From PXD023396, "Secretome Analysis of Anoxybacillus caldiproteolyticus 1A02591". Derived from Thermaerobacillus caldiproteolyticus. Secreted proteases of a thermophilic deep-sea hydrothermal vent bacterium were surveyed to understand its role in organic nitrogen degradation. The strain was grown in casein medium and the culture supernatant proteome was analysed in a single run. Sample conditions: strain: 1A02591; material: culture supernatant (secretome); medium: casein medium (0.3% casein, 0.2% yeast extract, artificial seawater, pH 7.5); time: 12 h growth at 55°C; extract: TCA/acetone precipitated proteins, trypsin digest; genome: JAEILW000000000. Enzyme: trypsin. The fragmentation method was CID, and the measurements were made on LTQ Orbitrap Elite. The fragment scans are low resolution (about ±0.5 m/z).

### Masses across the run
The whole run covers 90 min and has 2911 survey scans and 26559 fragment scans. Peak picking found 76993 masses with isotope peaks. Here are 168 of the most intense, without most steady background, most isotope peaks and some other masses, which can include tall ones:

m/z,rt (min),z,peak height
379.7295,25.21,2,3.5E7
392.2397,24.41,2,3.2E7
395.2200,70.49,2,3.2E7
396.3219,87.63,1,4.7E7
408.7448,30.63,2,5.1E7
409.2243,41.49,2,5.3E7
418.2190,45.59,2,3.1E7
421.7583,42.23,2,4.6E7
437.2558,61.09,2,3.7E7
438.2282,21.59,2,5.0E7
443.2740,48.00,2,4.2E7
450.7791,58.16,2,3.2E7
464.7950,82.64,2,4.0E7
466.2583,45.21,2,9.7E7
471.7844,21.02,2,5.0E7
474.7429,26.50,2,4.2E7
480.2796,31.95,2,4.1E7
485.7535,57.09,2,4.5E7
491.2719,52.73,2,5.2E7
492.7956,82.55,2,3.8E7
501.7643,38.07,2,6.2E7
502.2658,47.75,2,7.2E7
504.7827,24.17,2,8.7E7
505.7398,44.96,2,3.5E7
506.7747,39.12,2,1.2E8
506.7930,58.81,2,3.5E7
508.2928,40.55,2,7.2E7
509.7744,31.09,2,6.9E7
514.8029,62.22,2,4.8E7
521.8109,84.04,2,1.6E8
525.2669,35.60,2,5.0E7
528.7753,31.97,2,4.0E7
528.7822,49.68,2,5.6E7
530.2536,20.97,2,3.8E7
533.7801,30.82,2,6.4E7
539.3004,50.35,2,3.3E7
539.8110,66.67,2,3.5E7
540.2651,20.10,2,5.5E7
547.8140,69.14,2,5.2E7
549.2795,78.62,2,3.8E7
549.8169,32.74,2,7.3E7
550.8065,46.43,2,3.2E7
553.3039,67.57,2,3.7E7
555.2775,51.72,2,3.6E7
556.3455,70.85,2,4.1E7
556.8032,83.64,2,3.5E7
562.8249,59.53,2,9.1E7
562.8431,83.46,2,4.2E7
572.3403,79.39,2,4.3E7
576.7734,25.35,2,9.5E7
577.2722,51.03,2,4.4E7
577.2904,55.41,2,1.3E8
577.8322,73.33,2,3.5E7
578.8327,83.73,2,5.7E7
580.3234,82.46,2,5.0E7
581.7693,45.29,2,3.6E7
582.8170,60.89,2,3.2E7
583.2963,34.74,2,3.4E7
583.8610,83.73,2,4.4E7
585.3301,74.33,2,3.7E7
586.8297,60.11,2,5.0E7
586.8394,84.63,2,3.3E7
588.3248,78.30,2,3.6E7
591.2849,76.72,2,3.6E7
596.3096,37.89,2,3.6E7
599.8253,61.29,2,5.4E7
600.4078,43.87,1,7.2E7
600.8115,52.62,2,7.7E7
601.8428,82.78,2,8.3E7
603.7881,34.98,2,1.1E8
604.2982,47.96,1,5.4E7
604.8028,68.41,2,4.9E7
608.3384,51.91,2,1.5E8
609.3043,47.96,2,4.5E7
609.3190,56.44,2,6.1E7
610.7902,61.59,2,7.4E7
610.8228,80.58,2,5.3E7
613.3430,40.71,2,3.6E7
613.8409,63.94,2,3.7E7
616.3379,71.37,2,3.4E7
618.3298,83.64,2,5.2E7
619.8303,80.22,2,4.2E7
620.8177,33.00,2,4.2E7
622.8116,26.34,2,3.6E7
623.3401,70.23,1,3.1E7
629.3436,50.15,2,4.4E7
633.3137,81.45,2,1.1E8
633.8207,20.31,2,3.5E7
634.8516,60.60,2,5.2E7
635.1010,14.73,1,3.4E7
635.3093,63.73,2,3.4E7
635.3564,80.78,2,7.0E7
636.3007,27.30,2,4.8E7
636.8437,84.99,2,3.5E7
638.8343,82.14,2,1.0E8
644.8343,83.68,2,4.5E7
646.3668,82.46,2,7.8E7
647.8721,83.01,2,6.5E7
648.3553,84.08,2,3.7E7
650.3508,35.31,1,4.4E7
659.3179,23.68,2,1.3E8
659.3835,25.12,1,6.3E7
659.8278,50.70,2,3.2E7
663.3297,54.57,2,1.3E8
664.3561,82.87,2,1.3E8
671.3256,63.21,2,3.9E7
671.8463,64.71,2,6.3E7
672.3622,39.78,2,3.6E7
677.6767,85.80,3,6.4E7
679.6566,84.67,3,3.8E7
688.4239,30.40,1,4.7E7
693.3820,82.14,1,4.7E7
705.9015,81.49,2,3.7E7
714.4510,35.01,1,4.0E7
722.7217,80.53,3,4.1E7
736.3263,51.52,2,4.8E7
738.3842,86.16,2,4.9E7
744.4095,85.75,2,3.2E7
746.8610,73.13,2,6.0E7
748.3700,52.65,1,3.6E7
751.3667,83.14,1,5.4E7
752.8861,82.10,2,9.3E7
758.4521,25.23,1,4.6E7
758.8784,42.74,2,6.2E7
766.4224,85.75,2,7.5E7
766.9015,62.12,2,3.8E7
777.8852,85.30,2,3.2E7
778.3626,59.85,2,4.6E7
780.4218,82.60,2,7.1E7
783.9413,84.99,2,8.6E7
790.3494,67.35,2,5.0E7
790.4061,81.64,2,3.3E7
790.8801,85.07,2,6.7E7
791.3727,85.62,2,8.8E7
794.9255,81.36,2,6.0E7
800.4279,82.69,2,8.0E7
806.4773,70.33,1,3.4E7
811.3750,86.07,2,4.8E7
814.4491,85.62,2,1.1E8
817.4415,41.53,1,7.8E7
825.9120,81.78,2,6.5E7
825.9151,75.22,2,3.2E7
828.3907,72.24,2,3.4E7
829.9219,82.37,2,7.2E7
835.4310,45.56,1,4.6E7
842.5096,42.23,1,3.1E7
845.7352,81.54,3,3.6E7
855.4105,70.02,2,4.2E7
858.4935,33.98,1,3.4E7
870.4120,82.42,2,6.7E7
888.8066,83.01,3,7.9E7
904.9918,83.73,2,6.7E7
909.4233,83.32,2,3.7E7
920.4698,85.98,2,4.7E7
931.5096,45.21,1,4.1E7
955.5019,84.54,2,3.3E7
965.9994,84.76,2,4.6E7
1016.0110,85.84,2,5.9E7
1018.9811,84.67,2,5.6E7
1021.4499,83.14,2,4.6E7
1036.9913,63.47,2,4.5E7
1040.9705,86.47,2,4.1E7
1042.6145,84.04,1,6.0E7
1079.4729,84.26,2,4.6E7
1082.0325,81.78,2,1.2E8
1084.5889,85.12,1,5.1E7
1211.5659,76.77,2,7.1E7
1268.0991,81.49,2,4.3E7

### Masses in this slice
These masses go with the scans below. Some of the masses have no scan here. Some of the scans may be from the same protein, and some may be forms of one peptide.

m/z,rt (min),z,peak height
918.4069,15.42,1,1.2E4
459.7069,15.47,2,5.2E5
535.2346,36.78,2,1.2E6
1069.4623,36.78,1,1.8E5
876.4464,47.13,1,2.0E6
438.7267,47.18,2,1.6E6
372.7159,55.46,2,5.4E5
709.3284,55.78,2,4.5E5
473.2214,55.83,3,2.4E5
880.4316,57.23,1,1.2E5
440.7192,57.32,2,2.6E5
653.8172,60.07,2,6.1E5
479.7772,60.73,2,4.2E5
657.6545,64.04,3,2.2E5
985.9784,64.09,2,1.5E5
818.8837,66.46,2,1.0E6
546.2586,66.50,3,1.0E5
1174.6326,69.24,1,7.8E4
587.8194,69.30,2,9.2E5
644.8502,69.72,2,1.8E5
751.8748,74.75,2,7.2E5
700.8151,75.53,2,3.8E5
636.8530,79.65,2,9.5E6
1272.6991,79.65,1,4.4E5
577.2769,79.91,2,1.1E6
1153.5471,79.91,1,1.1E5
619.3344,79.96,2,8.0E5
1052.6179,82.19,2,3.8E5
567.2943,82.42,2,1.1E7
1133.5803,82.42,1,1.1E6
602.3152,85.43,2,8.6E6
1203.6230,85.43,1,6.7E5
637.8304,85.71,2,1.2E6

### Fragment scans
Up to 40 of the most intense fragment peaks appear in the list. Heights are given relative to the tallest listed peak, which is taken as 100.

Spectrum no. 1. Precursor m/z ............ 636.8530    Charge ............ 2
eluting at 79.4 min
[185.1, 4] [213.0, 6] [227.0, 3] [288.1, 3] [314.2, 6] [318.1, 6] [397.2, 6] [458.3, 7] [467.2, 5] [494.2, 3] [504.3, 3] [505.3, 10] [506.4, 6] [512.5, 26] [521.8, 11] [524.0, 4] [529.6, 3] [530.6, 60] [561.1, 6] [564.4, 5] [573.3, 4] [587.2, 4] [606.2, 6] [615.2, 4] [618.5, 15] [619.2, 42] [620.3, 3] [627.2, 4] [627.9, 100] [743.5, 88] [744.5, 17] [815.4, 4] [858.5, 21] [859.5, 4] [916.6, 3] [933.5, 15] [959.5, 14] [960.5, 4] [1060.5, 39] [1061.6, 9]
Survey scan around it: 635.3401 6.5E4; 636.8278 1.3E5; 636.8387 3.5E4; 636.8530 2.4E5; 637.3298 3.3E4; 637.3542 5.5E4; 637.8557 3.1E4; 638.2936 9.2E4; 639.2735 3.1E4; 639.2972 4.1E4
Best candidate: VLTTDPGMGIIR
Certainty: 99%
Protein: Urocanate hydratase (hutU, A0A7W0BZC4, Thermaerobacillus caldiproteolyticus)
Annotated peaks:
y2 288.1
y4 458.3
y7 743.5
y8 858.5
y9 959.5
y10 1060.5
b2 213.0
b3 314.2
b8 815.4
y10-H2O^2 521.8
b4-H2O 397.2
b5-H2O 512.5
a2 185.1
y10^2 or b5 530.6
p-H2O^2 627.9
y7 13C 744.5
y8 13C 859.5
y9 13C 960.5
y10 13C 1061.6

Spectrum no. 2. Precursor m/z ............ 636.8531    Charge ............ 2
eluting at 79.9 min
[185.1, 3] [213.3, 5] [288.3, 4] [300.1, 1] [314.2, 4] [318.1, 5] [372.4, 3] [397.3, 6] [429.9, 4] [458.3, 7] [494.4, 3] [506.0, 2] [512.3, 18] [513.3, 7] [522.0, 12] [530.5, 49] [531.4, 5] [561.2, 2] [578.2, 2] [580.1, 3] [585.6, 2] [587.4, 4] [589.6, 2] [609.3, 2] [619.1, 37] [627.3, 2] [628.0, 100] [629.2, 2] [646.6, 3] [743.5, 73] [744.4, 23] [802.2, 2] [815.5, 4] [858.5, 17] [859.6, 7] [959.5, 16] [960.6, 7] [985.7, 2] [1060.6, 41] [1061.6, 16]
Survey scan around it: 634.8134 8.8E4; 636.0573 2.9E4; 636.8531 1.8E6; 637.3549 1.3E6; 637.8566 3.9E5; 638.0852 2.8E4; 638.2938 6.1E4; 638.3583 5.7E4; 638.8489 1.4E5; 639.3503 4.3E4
Same precursor as scan 1. Recurring here: that scan's b3, b8, y2, y4, y7, y8, y9 and y10.
Best candidate: VLTTDPGMGIIR
Certainty: 99%
Protein: Urocanate hydratase (hutU, A0A7W0BZC4, Thermaerobacillus caldiproteolyticus)
Annotated peaks:
y2 288.3
y4 458.3
y6 646.6
y7 743.5
y7^2 372.4
y8 858.5
y8^2 429.9
y9 959.5
y10 1060.6
y11^2 587.4
b2 213.3
b3 314.2
b5 530.5
b8 815.5
b10 985.7
y10-H2O^2 522.0
b4-H2O 397.3
b5-H2O 512.3
a2 185.1
p-H2O^2 628.0
b5 13C 531.4
y7 13C 744.4
y8 13C 859.6
y9 13C 960.6
y10 13C 1061.6

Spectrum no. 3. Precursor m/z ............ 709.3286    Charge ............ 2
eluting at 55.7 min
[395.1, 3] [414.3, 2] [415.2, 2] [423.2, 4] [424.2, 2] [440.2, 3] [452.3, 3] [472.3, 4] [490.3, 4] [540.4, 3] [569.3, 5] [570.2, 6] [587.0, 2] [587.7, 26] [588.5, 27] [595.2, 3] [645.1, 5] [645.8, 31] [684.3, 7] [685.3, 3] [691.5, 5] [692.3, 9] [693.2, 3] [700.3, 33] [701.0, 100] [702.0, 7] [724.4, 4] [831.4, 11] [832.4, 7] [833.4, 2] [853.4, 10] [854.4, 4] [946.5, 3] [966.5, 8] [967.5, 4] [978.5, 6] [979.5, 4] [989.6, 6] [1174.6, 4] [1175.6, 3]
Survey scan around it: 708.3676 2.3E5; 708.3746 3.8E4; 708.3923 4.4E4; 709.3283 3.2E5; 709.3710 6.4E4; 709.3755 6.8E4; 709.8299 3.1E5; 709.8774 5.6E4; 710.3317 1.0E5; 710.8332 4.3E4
Best candidate: QDPVFFDEHQR
Certainty: 99%
Protein: Glyoxylase-like metal-dependent hydrolase (Beta-lactamase superfamily II) (HNR31_000099, A0A7V9Z3F3, Thermaerobacillus caldiproteolyticus)
Annotated peaks:
y5 684.3
y6 831.4
y9 1174.6
y9^2 587.7
y10^2 645.8
b5-NH3 570.2
p-H2O^2 700.3
y5 13C 685.3
y9 13C 1175.6

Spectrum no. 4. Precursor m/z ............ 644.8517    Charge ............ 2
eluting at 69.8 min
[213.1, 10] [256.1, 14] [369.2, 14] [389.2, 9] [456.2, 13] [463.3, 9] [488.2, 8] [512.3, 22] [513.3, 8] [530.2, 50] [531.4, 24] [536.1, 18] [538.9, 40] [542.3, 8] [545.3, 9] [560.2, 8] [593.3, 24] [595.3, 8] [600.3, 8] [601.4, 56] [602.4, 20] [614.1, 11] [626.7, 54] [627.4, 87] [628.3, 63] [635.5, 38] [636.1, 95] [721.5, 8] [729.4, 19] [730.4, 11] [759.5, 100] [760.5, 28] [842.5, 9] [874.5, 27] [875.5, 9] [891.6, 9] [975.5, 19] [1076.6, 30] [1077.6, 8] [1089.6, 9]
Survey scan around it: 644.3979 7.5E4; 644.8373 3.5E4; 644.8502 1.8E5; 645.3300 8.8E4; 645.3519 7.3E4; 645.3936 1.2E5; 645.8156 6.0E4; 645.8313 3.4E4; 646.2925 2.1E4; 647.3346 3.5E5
Relative to scan 2, the neutral mass is about 16.00 Da heavier. The peaks in common include that scan's b2 and b5. Shifted by that mass, divided by the ion's charge: that scan's y7 to 759.5, y8 to 874.5, y9 to 975.5, y10 to 1076.6, y11^2 to 595.3.
Best candidate: VLTTDPGM[Oxidation]GIIR
Certainty: 98%
Protein: Urocanate hydratase (hutU, A0A7W0BZC4, Thermaerobacillus caldiproteolyticus)
Annotated peaks:
y7 759.5
y8 874.5
y9 975.5
y9^2 488.2
y10 1076.6
y10^2 538.9
y11^2 595.3
b2 213.1
b5 530.2
b6 627.4
b5-H2O 512.3
p-H2O^2 636.1
y7 13C 760.5
y8 13C 875.5
y10 13C 1077.6

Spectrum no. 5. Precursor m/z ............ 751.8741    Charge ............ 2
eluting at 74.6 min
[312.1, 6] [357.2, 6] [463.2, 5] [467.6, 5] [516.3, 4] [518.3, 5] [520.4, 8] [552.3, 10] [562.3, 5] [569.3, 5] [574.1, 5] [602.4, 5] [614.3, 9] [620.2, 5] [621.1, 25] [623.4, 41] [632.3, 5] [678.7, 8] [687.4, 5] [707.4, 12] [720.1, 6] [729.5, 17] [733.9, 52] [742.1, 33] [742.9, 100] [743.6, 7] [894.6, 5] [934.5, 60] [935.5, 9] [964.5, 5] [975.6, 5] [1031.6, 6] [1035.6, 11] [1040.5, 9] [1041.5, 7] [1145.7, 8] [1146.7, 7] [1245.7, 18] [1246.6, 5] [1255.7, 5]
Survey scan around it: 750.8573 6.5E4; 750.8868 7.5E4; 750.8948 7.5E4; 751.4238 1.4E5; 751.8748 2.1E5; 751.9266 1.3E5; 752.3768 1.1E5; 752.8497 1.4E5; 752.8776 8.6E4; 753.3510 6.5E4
Best candidate: QEPLTPFQVC[Carbamidomethyl]QR
Certainty: 85%
Also possible: another sequence or form (prob. 15%)
Protein: Glyoxylase-like metal-dependent hydrolase (Beta-lactamase superfamily II) (HNR31_000099, A0A7V9Z3F3, Thermaerobacillus caldiproteolyticus)
Annotated peaks:
y3 463.2
y4 562.3
y7 934.5
y8 1035.6
y8^2 518.3
y10 1245.7
y10^2 623.4
b5 569.3
b9 1040.5
y10-H2O^2 614.3
b5-NH3 552.3
p-H2O^2 742.9
y7 13C 935.5
b9 13C 1041.5
y10 13C 1246.6

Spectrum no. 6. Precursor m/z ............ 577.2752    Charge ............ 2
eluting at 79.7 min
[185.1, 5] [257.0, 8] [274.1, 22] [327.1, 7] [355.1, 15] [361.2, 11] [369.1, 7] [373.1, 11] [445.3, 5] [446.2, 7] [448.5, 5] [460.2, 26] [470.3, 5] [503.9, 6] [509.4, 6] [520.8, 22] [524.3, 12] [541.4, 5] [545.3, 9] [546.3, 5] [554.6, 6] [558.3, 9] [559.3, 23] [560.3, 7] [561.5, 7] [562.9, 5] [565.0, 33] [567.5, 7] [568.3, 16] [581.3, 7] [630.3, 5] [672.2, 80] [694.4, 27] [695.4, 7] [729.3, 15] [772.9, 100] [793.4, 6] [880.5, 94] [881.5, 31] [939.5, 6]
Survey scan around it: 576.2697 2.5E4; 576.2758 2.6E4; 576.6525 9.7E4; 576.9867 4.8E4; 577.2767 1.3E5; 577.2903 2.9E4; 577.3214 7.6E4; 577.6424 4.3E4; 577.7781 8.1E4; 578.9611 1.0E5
Best candidate: IC[Carbamidomethyl]WLGYGER
Certainty: 99%
Protein: Urocanate hydratase (hutU, A0A7W0BZC4, Thermaerobacillus caldiproteolyticus)
Annotated peaks:
y3 361.2
y4 524.3
y5 581.3
y6 694.4
y7 880.5
y8^2 520.8
b2 274.1
b3 460.2
b5 630.3
b6 793.4
a4 545.3
p-H2O^2 568.3
y6 13C 695.4
y7 13C 881.5

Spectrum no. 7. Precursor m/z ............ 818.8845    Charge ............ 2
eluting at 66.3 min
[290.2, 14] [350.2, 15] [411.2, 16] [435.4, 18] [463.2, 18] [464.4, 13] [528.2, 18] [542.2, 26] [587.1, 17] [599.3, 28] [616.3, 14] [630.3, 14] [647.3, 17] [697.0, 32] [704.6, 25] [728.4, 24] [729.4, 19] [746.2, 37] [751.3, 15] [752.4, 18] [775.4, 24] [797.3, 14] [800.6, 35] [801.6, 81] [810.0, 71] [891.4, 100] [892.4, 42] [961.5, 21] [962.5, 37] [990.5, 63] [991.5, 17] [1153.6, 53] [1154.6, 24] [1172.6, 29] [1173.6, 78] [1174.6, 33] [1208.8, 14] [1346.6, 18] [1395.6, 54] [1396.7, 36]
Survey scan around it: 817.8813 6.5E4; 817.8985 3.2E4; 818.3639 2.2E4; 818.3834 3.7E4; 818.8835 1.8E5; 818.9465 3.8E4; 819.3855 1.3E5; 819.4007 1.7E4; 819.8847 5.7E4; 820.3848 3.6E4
Best candidate: IQNQYVYEAVEGSH
Certainty: 99%
Protein: Glyoxylase-like metal-dependent hydrolase (Beta-lactamase superfamily II) (HNR31_000099, A0A7V9Z3F3, Thermaerobacillus caldiproteolyticus)
Annotated peaks:
y5 528.2
y6 599.3
y8 891.4
y9 990.5
y10 1153.6
y12 1395.6
b5 647.3
y4-H2O 411.2
b5-NH3 630.3
y7 or b6-H2O 728.4
p-H2O^2 810.0
y8 13C 892.4
y9 13C 991.5
y10 13C 1154.6
y12 13C 1396.7

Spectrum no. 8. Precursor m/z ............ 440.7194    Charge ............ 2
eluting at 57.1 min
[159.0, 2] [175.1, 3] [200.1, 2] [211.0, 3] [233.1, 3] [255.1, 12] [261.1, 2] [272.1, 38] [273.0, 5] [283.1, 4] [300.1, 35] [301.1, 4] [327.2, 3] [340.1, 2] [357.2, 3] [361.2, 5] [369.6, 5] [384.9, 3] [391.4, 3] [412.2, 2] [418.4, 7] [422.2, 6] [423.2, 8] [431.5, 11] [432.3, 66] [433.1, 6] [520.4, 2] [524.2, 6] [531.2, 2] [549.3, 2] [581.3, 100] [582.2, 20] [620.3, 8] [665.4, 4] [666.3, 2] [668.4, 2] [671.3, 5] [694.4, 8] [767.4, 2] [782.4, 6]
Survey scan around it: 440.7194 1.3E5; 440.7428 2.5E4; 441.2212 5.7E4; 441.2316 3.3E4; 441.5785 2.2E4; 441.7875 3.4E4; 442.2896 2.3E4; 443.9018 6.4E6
Relative to scan 6, the neutral mass is about 273.11 Da lighter. Shared peaks include scan 6's y3, y4, y5 and y6. Shifted by that mass: that scan's b5 to 357.2 (b3 here), b6 to 520.4 (b4 here).
Best candidate: WLGYGER
Certainty: 98%
Protein: Urocanate hydratase (hutU, A0A7W0BZC4, Thermaerobacillus caldiproteolyticus)
Annotated peaks:
y1 175.1
y3 361.2
y4 524.2
y5 581.3
y6 694.4
b2 300.1
b3 357.2
b4 520.4
a2 272.1
a5 549.3
p-H2O^2 431.5
y5 13C 582.2

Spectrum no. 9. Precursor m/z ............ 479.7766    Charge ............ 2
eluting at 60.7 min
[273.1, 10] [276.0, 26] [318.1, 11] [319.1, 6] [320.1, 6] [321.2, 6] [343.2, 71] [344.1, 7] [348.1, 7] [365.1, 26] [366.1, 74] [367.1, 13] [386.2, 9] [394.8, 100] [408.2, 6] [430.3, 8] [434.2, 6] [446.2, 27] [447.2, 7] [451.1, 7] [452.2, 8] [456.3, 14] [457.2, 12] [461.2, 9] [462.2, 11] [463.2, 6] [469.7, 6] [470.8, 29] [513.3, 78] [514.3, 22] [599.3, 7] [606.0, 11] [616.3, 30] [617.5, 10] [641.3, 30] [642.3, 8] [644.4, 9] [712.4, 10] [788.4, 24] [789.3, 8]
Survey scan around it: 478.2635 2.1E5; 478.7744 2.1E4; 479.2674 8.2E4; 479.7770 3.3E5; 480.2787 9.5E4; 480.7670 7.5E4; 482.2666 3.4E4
Best candidate: VAFQGLPAR
Certainty: 99%
Protein: Urocanate hydratase (hutU, A0A7W0BZC4, Thermaerobacillus caldiproteolyticus)
Annotated peaks:
y3 343.2
y4 456.3
y5 513.3
y6 641.3
y7 788.4
y7^2 394.8
y8^2 430.3
b3 318.1
b4 446.2
b6 616.3
b6-NH3 599.3
p-H2O^2 470.8
b4 13C 447.2
y5 13C 514.3
b6 13C 617.5
y6 13C 642.3
y7 13C 789.3

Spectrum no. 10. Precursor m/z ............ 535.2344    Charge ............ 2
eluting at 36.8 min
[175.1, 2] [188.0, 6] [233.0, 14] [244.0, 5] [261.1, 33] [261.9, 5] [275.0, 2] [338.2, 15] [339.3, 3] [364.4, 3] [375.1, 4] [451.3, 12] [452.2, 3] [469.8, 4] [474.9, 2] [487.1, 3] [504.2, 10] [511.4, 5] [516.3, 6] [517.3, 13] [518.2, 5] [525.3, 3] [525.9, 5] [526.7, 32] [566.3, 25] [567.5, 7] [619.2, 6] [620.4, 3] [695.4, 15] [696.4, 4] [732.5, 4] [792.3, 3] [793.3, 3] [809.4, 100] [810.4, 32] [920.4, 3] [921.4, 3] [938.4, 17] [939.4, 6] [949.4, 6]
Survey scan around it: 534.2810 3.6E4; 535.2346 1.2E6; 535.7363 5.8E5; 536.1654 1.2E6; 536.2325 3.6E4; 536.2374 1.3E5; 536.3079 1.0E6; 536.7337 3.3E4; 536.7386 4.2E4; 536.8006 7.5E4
Best candidate: MENEDIYR
Certainty: 99%
Protein: Glyoxylase-like metal-dependent hydrolase (Beta-lactamase superfamily II) (HNR31_000099, A0A7V9Z3F3, Thermaerobacillus caldiproteolyticus)
Annotated peaks:
y1 175.1
y2 338.2
y3 451.3
y4 566.3
y5 695.4
y6 809.4
y7 938.4
y7^2 469.8
b2 261.1
b3 375.1
b4 504.2
b5 619.2
y6-NH3 792.3
y7-H2O 920.4
y7-NH3 921.4
b4-NH3 487.1
a2 233.0
p-H2O^2 526.7
y3 13C 452.2
y4 13C 567.5
b5 13C 620.4
y5 13C 696.4
y6 13C 810.4
y7 13C 939.4

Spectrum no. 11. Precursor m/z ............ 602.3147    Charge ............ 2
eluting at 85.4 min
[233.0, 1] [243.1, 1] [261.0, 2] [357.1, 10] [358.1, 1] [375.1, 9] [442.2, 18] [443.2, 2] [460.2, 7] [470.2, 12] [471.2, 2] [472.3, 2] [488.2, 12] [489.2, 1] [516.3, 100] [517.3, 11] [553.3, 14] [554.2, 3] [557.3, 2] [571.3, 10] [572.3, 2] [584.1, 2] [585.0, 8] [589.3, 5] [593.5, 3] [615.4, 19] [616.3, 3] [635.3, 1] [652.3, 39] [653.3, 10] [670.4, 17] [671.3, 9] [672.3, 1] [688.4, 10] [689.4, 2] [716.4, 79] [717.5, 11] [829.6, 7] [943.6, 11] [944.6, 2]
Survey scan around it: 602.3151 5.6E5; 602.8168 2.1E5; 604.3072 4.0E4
Best candidate: EMNITVPMLR
Certainty: 99%
Protein: Urocanate hydratase (hutU, A0A7W0BZC4, Thermaerobacillus caldiproteolyticus)
Annotated peaks:
y4 516.3
y5 615.4
y6 716.4
y7 829.6
y8 943.6
b2 261.0
b3 375.1
b4 488.2
b5 589.3
b6 688.4
b2-H2O 243.1
b3-H2O 357.1
b4-H2O 470.2
b5-H2O 571.3
b6-H2O 670.4
a4 460.2
p-H2O^2 593.5
b4 13C 489.2
y4 13C 517.3
y5 13C 616.3
b6 13C 689.4
y6 13C 717.5
y8 13C 944.6

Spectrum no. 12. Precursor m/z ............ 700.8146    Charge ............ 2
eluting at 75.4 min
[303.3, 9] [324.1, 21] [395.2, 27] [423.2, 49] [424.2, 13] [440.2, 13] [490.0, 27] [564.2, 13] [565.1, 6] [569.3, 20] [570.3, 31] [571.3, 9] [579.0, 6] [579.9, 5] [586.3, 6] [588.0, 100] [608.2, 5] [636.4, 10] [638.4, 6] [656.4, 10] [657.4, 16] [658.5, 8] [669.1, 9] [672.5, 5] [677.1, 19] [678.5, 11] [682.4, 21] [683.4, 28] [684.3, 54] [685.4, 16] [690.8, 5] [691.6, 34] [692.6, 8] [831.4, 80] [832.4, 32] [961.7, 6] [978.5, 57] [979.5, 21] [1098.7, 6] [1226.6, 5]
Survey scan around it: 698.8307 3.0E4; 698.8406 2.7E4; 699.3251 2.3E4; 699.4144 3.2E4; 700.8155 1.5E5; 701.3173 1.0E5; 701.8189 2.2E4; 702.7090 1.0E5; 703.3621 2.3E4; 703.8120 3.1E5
Compared with scan 3, the neutral mass is about 17.03 Da lighter. Shared peaks include that scan's y5, y6 and y9^2.
Best candidate: [Gln->pyro-Glu]-QDPVFFDEHQR
Certainty: 99%
Protein: Glyoxylase-like metal-dependent hydrolase (Beta-lactamase superfamily II) (HNR31_000099, A0A7V9Z3F3, Thermaerobacillus caldiproteolyticus)
Annotated peaks:
y2 303.3
y3 440.2
y4 569.3
y5 684.3
y6 831.4
y7 978.5
y7^2 490.0
y9^2 588.0
b3 324.1
b4 423.2
b5 570.3
b10 1226.6
y9-H2O^2 579.0
y10-H2O^2 636.4
a4 395.2
p-H2O^2 691.6
b4 13C 424.2
b5 13C 571.3
y5 13C 685.4
y7 13C 979.5

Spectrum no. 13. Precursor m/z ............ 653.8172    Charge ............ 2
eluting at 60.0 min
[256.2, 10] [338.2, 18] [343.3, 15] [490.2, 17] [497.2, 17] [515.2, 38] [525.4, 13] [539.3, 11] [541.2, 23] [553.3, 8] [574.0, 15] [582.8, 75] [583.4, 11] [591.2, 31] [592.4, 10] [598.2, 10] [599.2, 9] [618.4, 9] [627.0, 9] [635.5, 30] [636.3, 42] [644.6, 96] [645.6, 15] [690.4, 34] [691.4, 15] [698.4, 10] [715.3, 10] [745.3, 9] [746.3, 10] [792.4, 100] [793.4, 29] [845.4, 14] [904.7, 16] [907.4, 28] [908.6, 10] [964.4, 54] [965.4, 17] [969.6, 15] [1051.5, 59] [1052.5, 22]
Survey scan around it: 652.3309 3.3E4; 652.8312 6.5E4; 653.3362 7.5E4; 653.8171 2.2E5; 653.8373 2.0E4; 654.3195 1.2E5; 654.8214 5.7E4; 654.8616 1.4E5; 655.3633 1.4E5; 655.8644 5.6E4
Best candidate: AALSGDPEDIYR
Certainty: 99%
Protein: Urocanate hydratase (hutU, A0A7W0BZC4, Thermaerobacillus caldiproteolyticus)
Annotated peaks:
y2 338.2
y6 792.4
y7 907.4
y8 964.4
y9 1051.5
y10^2 582.8
y11^2 618.4
b3 256.2
b4 343.3
b6 515.2
b6-H2O 497.2
p-H2O^2 644.6
y6 13C 793.4
y8 13C 965.4
y9 13C 1052.5

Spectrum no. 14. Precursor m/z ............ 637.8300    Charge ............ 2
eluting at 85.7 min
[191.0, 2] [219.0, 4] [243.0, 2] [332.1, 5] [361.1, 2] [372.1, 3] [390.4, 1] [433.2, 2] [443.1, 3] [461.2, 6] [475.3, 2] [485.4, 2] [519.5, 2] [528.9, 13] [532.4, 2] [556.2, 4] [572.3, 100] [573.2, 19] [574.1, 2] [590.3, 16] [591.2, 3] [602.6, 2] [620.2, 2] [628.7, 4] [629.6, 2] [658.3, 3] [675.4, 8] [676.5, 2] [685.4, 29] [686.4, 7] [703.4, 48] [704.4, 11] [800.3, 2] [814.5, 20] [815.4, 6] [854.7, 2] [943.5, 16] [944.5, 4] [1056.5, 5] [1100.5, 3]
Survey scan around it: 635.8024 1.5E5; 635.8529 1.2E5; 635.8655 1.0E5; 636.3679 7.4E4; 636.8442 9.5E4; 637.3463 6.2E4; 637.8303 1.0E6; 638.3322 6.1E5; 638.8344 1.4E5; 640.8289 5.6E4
Best candidate: AFLEEIPNWR
Certainty: 99%
Protein: Glyoxylase-like metal-dependent hydrolase (Beta-lactamase superfamily II) (HNR31_000099, A0A7V9Z3F3, Thermaerobacillus caldiproteolyticus)
Annotated peaks:
y2 361.1
y3 475.3
y4 572.3
y5 685.4
y6 814.5
y7 943.5
y8 1056.5
y8^2 528.9
b2 219.0
b3 332.1
b4 461.2
b5 590.3
b6 703.4
b7 800.3
b9 1100.5
b4-H2O 443.1
a6 675.4
p-H2O^2 628.7
y4 13C 573.2
b5 13C 591.2
b6 13C 704.4
y6 13C 815.4
y7 13C 944.5

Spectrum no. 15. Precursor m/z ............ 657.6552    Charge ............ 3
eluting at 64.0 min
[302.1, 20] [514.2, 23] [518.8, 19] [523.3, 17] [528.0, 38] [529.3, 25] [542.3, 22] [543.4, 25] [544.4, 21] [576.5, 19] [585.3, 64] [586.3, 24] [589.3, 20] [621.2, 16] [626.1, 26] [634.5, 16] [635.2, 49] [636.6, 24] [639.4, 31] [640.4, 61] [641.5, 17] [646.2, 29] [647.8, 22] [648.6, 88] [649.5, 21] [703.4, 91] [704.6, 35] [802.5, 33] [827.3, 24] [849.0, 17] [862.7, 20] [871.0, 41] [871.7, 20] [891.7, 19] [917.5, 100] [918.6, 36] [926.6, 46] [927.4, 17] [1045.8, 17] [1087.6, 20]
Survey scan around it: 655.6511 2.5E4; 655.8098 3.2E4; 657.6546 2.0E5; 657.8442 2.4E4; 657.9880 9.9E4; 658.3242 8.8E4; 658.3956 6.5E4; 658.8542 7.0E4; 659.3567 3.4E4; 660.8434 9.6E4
Best candidate: VMTGHGEDVQDVNSLIEK
Certainty: 90%
Protein: Glyoxylase-like metal-dependent hydrolase (Beta-lactamase superfamily II) (HNR31_000099, A0A7V9Z3F3, Thermaerobacillus caldiproteolyticus)
Annotated peaks:
y5 589.3
y6 703.4
y7 802.5
y8 917.5
y9^2 523.3
y16^2 871.0
b8 827.3
b10^2 528.0
b11^2 585.3
b12^2 635.2
b10-H2O^2 518.8
b11-H2O^2 576.5
y6 13C 704.6
y8 13C 918.6

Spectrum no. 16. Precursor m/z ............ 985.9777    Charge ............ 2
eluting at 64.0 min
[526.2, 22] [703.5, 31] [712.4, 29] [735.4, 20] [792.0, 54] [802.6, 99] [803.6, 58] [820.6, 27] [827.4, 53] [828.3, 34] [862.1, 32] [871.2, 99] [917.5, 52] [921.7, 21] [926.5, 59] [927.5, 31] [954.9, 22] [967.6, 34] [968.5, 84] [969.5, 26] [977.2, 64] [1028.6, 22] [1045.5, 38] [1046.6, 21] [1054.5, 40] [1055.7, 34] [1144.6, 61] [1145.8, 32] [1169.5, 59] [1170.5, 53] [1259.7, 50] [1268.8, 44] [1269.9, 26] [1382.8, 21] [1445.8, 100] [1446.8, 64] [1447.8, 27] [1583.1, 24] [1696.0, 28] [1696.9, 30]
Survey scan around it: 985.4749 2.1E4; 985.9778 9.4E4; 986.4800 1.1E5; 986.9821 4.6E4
The same neutral mass as scan 15, in a different charge state and at about the same time. Recurring here: scan 15's b8, y6, y7, y8 and y16^2.
Best candidate: VMTGHGEDVQDVNSLIEK
Certainty: 99%
Protein: Glyoxylase-like metal-dependent hydrolase (Beta-lactamase superfamily II) (HNR31_000099, A0A7V9Z3F3, Thermaerobacillus caldiproteolyticus)
Annotated peaks:
y6 703.5
y7 802.6
y8 917.5
y9 1045.5
y10 1144.6
y11 1259.7
y13 1445.8
y15^2 820.6
y16^2 871.2
b5 526.2
b7 712.4
b8 827.4
b9 926.5
b10 1054.5
b11 1169.5
b12 1268.8
b13 1382.8
b14^2 735.4
b16 1696.0
y9-NH3 1028.6
y14^2 or b15^2 792.0
y14 or b15 1583.1
p-H2O^2 977.2
y7 13C 803.6
b8 13C 828.3
b9 13C 927.5
y9 13C 1046.6
b11 13C 1170.5
b12 13C 1269.9
y13 13C 1446.8
b16 13C 1696.9

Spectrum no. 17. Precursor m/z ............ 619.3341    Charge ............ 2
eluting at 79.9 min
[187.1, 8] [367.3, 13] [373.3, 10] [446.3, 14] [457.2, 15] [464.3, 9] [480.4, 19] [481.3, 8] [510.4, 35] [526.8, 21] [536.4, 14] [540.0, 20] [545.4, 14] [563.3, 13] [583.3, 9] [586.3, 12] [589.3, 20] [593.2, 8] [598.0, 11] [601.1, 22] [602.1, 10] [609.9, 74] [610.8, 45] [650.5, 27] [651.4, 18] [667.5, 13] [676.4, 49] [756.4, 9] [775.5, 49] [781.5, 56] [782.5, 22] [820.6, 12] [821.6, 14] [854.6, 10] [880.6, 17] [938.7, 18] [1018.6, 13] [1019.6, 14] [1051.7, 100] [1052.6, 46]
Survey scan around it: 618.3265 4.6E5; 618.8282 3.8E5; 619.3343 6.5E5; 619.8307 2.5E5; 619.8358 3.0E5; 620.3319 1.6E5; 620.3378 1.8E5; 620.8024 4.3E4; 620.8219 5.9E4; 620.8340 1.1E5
Best candidate: SVGNVNMYLIK
Certainty: 99%
Protein: Glyoxylase-like metal-dependent hydrolase (Beta-lactamase superfamily II) (HNR31_000099, A0A7V9Z3F3, Thermaerobacillus caldiproteolyticus)
Annotated peaks:
y3 373.3
y4 536.4
y5 667.5
y6 781.5
y7 880.6
y9 1051.7
b2 187.1
b5 457.2
p-H2O^2 609.9
y6 13C 782.5
y9 13C 1052.6

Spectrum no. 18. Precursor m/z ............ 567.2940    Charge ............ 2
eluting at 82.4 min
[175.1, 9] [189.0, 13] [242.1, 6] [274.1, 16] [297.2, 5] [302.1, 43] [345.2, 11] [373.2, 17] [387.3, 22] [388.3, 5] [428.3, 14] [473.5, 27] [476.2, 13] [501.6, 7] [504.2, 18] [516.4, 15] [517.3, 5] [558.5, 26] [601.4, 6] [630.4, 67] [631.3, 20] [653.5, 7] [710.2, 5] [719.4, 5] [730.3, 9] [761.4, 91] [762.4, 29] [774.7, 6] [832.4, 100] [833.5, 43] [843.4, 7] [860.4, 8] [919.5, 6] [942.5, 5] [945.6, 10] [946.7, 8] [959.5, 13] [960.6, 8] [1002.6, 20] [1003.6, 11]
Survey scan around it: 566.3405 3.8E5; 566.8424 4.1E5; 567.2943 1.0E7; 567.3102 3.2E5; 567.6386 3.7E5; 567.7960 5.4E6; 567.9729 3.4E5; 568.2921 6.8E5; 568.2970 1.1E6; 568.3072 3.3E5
Best candidate: MGLAMNELVR
Certainty: 99%
Protein: Urocanate hydratase (hutU, A0A7W0BZC4, Thermaerobacillus caldiproteolyticus)
Annotated peaks:
y1 175.1
y3 387.3
y4 516.4
y5 630.4
y6 761.4
y7 832.4
y8 945.6
y8^2 473.5
y9 1002.6
y9^2 501.6
b2 189.0
b3 302.1
b4 373.2
b5 504.2
b8 860.4
b9 959.5
b6-NH3 601.4
b7-NH3 730.3
b8-NH3 843.4
b9-NH3 942.5
a4 345.2
a5 476.2
y2 or a3 274.1
p-H2O^2 558.5
y3 13C 388.3
y4 13C 517.3
y5 13C 631.3
y6 13C 762.4
y7 13C 833.5
y8 13C 946.7
b9 13C 960.6
y9 13C 1003.6

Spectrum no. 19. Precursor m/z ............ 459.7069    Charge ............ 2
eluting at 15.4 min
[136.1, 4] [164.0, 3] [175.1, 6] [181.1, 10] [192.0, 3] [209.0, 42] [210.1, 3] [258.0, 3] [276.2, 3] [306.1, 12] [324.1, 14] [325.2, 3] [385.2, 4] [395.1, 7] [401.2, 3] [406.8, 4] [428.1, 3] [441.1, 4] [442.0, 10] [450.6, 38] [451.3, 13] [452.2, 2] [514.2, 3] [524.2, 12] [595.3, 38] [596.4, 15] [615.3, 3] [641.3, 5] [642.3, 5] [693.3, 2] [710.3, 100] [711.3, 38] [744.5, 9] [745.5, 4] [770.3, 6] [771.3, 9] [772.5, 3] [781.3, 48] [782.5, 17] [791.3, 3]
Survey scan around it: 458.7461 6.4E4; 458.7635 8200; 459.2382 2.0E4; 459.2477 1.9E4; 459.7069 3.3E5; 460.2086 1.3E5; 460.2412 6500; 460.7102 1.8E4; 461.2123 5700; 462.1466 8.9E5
Best candidate: HADAGYER
Certainty: 99%
Protein: Urocanate hydratase (hutU, A0A7W0BZC4, Thermaerobacillus caldiproteolyticus)
Annotated peaks:
y1 175.1
y4 524.2
y5 595.3
y6 710.3
y7 781.3
b2 209.0
b3 324.1
b4 395.1
b6 615.3
y6-NH3 693.3
b2-NH3 192.0
b3-H2O 306.1
a2 181.1
p-H2O^2 450.6
Imm-Y 136.1
y5 13C 596.4
y6 13C 711.3
y7 13C 782.5

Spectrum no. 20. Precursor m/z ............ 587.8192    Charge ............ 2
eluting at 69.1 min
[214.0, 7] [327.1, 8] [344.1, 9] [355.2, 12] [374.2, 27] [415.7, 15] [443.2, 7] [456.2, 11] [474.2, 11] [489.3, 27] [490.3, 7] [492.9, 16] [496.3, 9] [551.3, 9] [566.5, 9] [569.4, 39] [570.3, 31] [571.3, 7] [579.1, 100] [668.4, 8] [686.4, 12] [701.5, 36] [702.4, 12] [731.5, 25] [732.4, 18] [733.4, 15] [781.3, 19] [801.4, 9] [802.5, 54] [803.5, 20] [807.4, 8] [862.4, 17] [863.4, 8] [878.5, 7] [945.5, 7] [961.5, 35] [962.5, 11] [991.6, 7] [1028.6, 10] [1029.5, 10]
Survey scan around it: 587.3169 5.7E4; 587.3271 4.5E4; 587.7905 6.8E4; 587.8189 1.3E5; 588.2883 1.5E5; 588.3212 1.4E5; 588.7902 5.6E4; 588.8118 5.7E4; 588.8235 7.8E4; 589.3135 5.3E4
Best candidate: GDSLTLVDAGVK
Certainty: 90%
Protein: Glyoxylase-like metal-dependent hydrolase (Beta-lactamase superfamily II) (HNR31_000099, A0A7V9Z3F3, Thermaerobacillus caldiproteolyticus)
Annotated peaks:
y4 374.2
y5 489.3
y7 701.5
y8 802.5
b5 474.2
b7 686.4
b8 801.4
b11 1028.6
y10-H2O^2 492.9
b4-H2O 355.2
b5-H2O 456.2
b6-H2O 569.4
b7-H2O 668.4
p-H2O^2 579.1
y5 13C 490.3
y7 13C 702.4
y8 13C 803.5

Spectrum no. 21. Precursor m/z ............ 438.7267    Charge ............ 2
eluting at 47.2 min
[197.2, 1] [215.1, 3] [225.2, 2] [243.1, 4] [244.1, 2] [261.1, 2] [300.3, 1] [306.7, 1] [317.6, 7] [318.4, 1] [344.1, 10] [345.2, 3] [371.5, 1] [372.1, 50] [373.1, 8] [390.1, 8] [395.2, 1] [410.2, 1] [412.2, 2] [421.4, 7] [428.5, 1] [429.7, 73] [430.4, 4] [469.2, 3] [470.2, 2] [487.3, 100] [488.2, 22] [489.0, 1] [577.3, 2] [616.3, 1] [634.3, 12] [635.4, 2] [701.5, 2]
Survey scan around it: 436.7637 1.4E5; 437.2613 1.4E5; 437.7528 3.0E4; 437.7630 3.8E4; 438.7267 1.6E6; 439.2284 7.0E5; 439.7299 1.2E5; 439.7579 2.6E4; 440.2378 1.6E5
Best candidate: ELFPENK
Certainty: 95%
Protein: Urocanate hydratase (hutU, A0A7W0BZC4, Thermaerobacillus caldiproteolyticus)
Annotated peaks:
y2 261.1
y4 487.3
y5 634.3
y5^2 317.6
b3-H2O 372.1
a2 215.1
p-H2O^2 429.7
y4 13C 488.2
y5 13C 635.4

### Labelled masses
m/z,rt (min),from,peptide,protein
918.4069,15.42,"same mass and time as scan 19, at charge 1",HADAGYER,hutU
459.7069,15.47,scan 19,HADAGYER,hutU
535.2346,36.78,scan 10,MENEDIYR,Glyoxylase-like metal-dependent hydrolase (Beta-lactamase superfamily II) (A0A7V9Z3F3)
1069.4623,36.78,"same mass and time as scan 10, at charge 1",MENEDIYR,Glyoxylase-like metal-dependent hydrolase (Beta-lactamase superfamily II) (A0A7V9Z3F3)
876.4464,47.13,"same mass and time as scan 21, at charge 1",ELFPENK,hutU
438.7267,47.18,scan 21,ELFPENK,hutU
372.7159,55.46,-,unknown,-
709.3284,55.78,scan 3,QDPVFFDEHQR,Glyoxylase-like metal-dependent hydrolase (Beta-lactamase superfamily II) (A0A7V9Z3F3)
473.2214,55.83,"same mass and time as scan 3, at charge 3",QDPVFFDEHQR,Glyoxylase-like metal-dependent hydrolase (Beta-lactamase superfamily II) (A0A7V9Z3F3)
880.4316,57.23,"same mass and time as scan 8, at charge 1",WLGYGER,hutU
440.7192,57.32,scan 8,WLGYGER,hutU
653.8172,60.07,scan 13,AALSGDPEDIYR,hutU
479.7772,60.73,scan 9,VAFQGLPAR,hutU
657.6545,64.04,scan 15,VMTGHGEDVQDVNSLIEK,Glyoxylase-like metal-dependent hydrolase (Beta-lactamase superfamily II) (A0A7V9Z3F3)
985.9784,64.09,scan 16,VMTGHGEDVQDVNSLIEK,Glyoxylase-like metal-dependent hydrolase (Beta-lactamase superfamily II) (A0A7V9Z3F3)
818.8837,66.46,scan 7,IQNQYVYEAVEGSH,Glyoxylase-like metal-dependent hydrolase (Beta-lactamase superfamily II) (A0A7V9Z3F3)
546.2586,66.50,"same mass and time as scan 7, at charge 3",IQNQYVYEAVEGSH,Glyoxylase-like metal-dependent hydrolase (Beta-lactamase superfamily II) (A0A7V9Z3F3)
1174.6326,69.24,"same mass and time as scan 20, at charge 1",GDSLTLVDAGVK,Glyoxylase-like metal-dependent hydrolase (Beta-lactamase superfamily II) (A0A7V9Z3F3)
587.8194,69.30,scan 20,GDSLTLVDAGVK,Glyoxylase-like metal-dependent hydrolase (Beta-lactamase superfamily II) (A0A7V9Z3F3)
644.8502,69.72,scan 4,VLTTDPGM[Oxidation]GIIR,hutU
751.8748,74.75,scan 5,QEPLTPFQVC[Carbamidomethyl]QR,Glyoxylase-like metal-dependent hydrolase (Beta-lactamase superfamily II) (A0A7V9Z3F3)
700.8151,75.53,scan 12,[Gln->pyro-Glu]-QDPVFFDEHQR,Glyoxylase-like metal-dependent hydrolase (Beta-lactamase superfamily II) (A0A7V9Z3F3)
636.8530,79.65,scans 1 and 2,VLTTDPGMGIIR,hutU
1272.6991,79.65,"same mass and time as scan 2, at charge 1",VLTTDPGMGIIR,hutU
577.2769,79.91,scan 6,IC[Carbamidomethyl]WLGYGER,hutU
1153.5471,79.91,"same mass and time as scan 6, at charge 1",IC[Carbamidomethyl]WLGYGER,hutU
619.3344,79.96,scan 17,SVGNVNMYLIK,Glyoxylase-like metal-dependent hydrolase (Beta-lactamase superfamily II) (A0A7V9Z3F3)
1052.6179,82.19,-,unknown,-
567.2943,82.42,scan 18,MGLAMNELVR,hutU
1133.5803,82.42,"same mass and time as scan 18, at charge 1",MGLAMNELVR,hutU
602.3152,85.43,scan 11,EMNITVPMLR,hutU
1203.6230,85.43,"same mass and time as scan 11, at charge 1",EMNITVPMLR,hutU
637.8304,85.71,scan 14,AFLEEIPNWR,Glyoxylase-like metal-dependent hydrolase (Beta-lactamase superfamily II) (A0A7V9Z3F3)

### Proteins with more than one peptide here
- Scans 1, 2, 4, 6, 8, 9, 11, 13, 18, 19 and 21: 9 peptides of Urocanate hydratase (hutU, A0A7W0BZC4, Thermaerobacillus caldiproteolyticus). These scans cover residues 362-373, 380-386, 399-416, 419-428, 519-538 and 545-554 of its 558 residues.
- Scans 3, 5, 7, 10, 12, 14, 15, 16, 17 and 20: 8 peptides of Glyoxylase-like metal-dependent hydrolase (Beta-lactamase superfamily II) (HNR31_000099, A0A7V9Z3F3, Thermaerobacillus caldiproteolyticus). These scans cover residues 1-8, 16-38, 97-107, 121-130, 228-245, 263-274 and 309-322 of its 322 residues.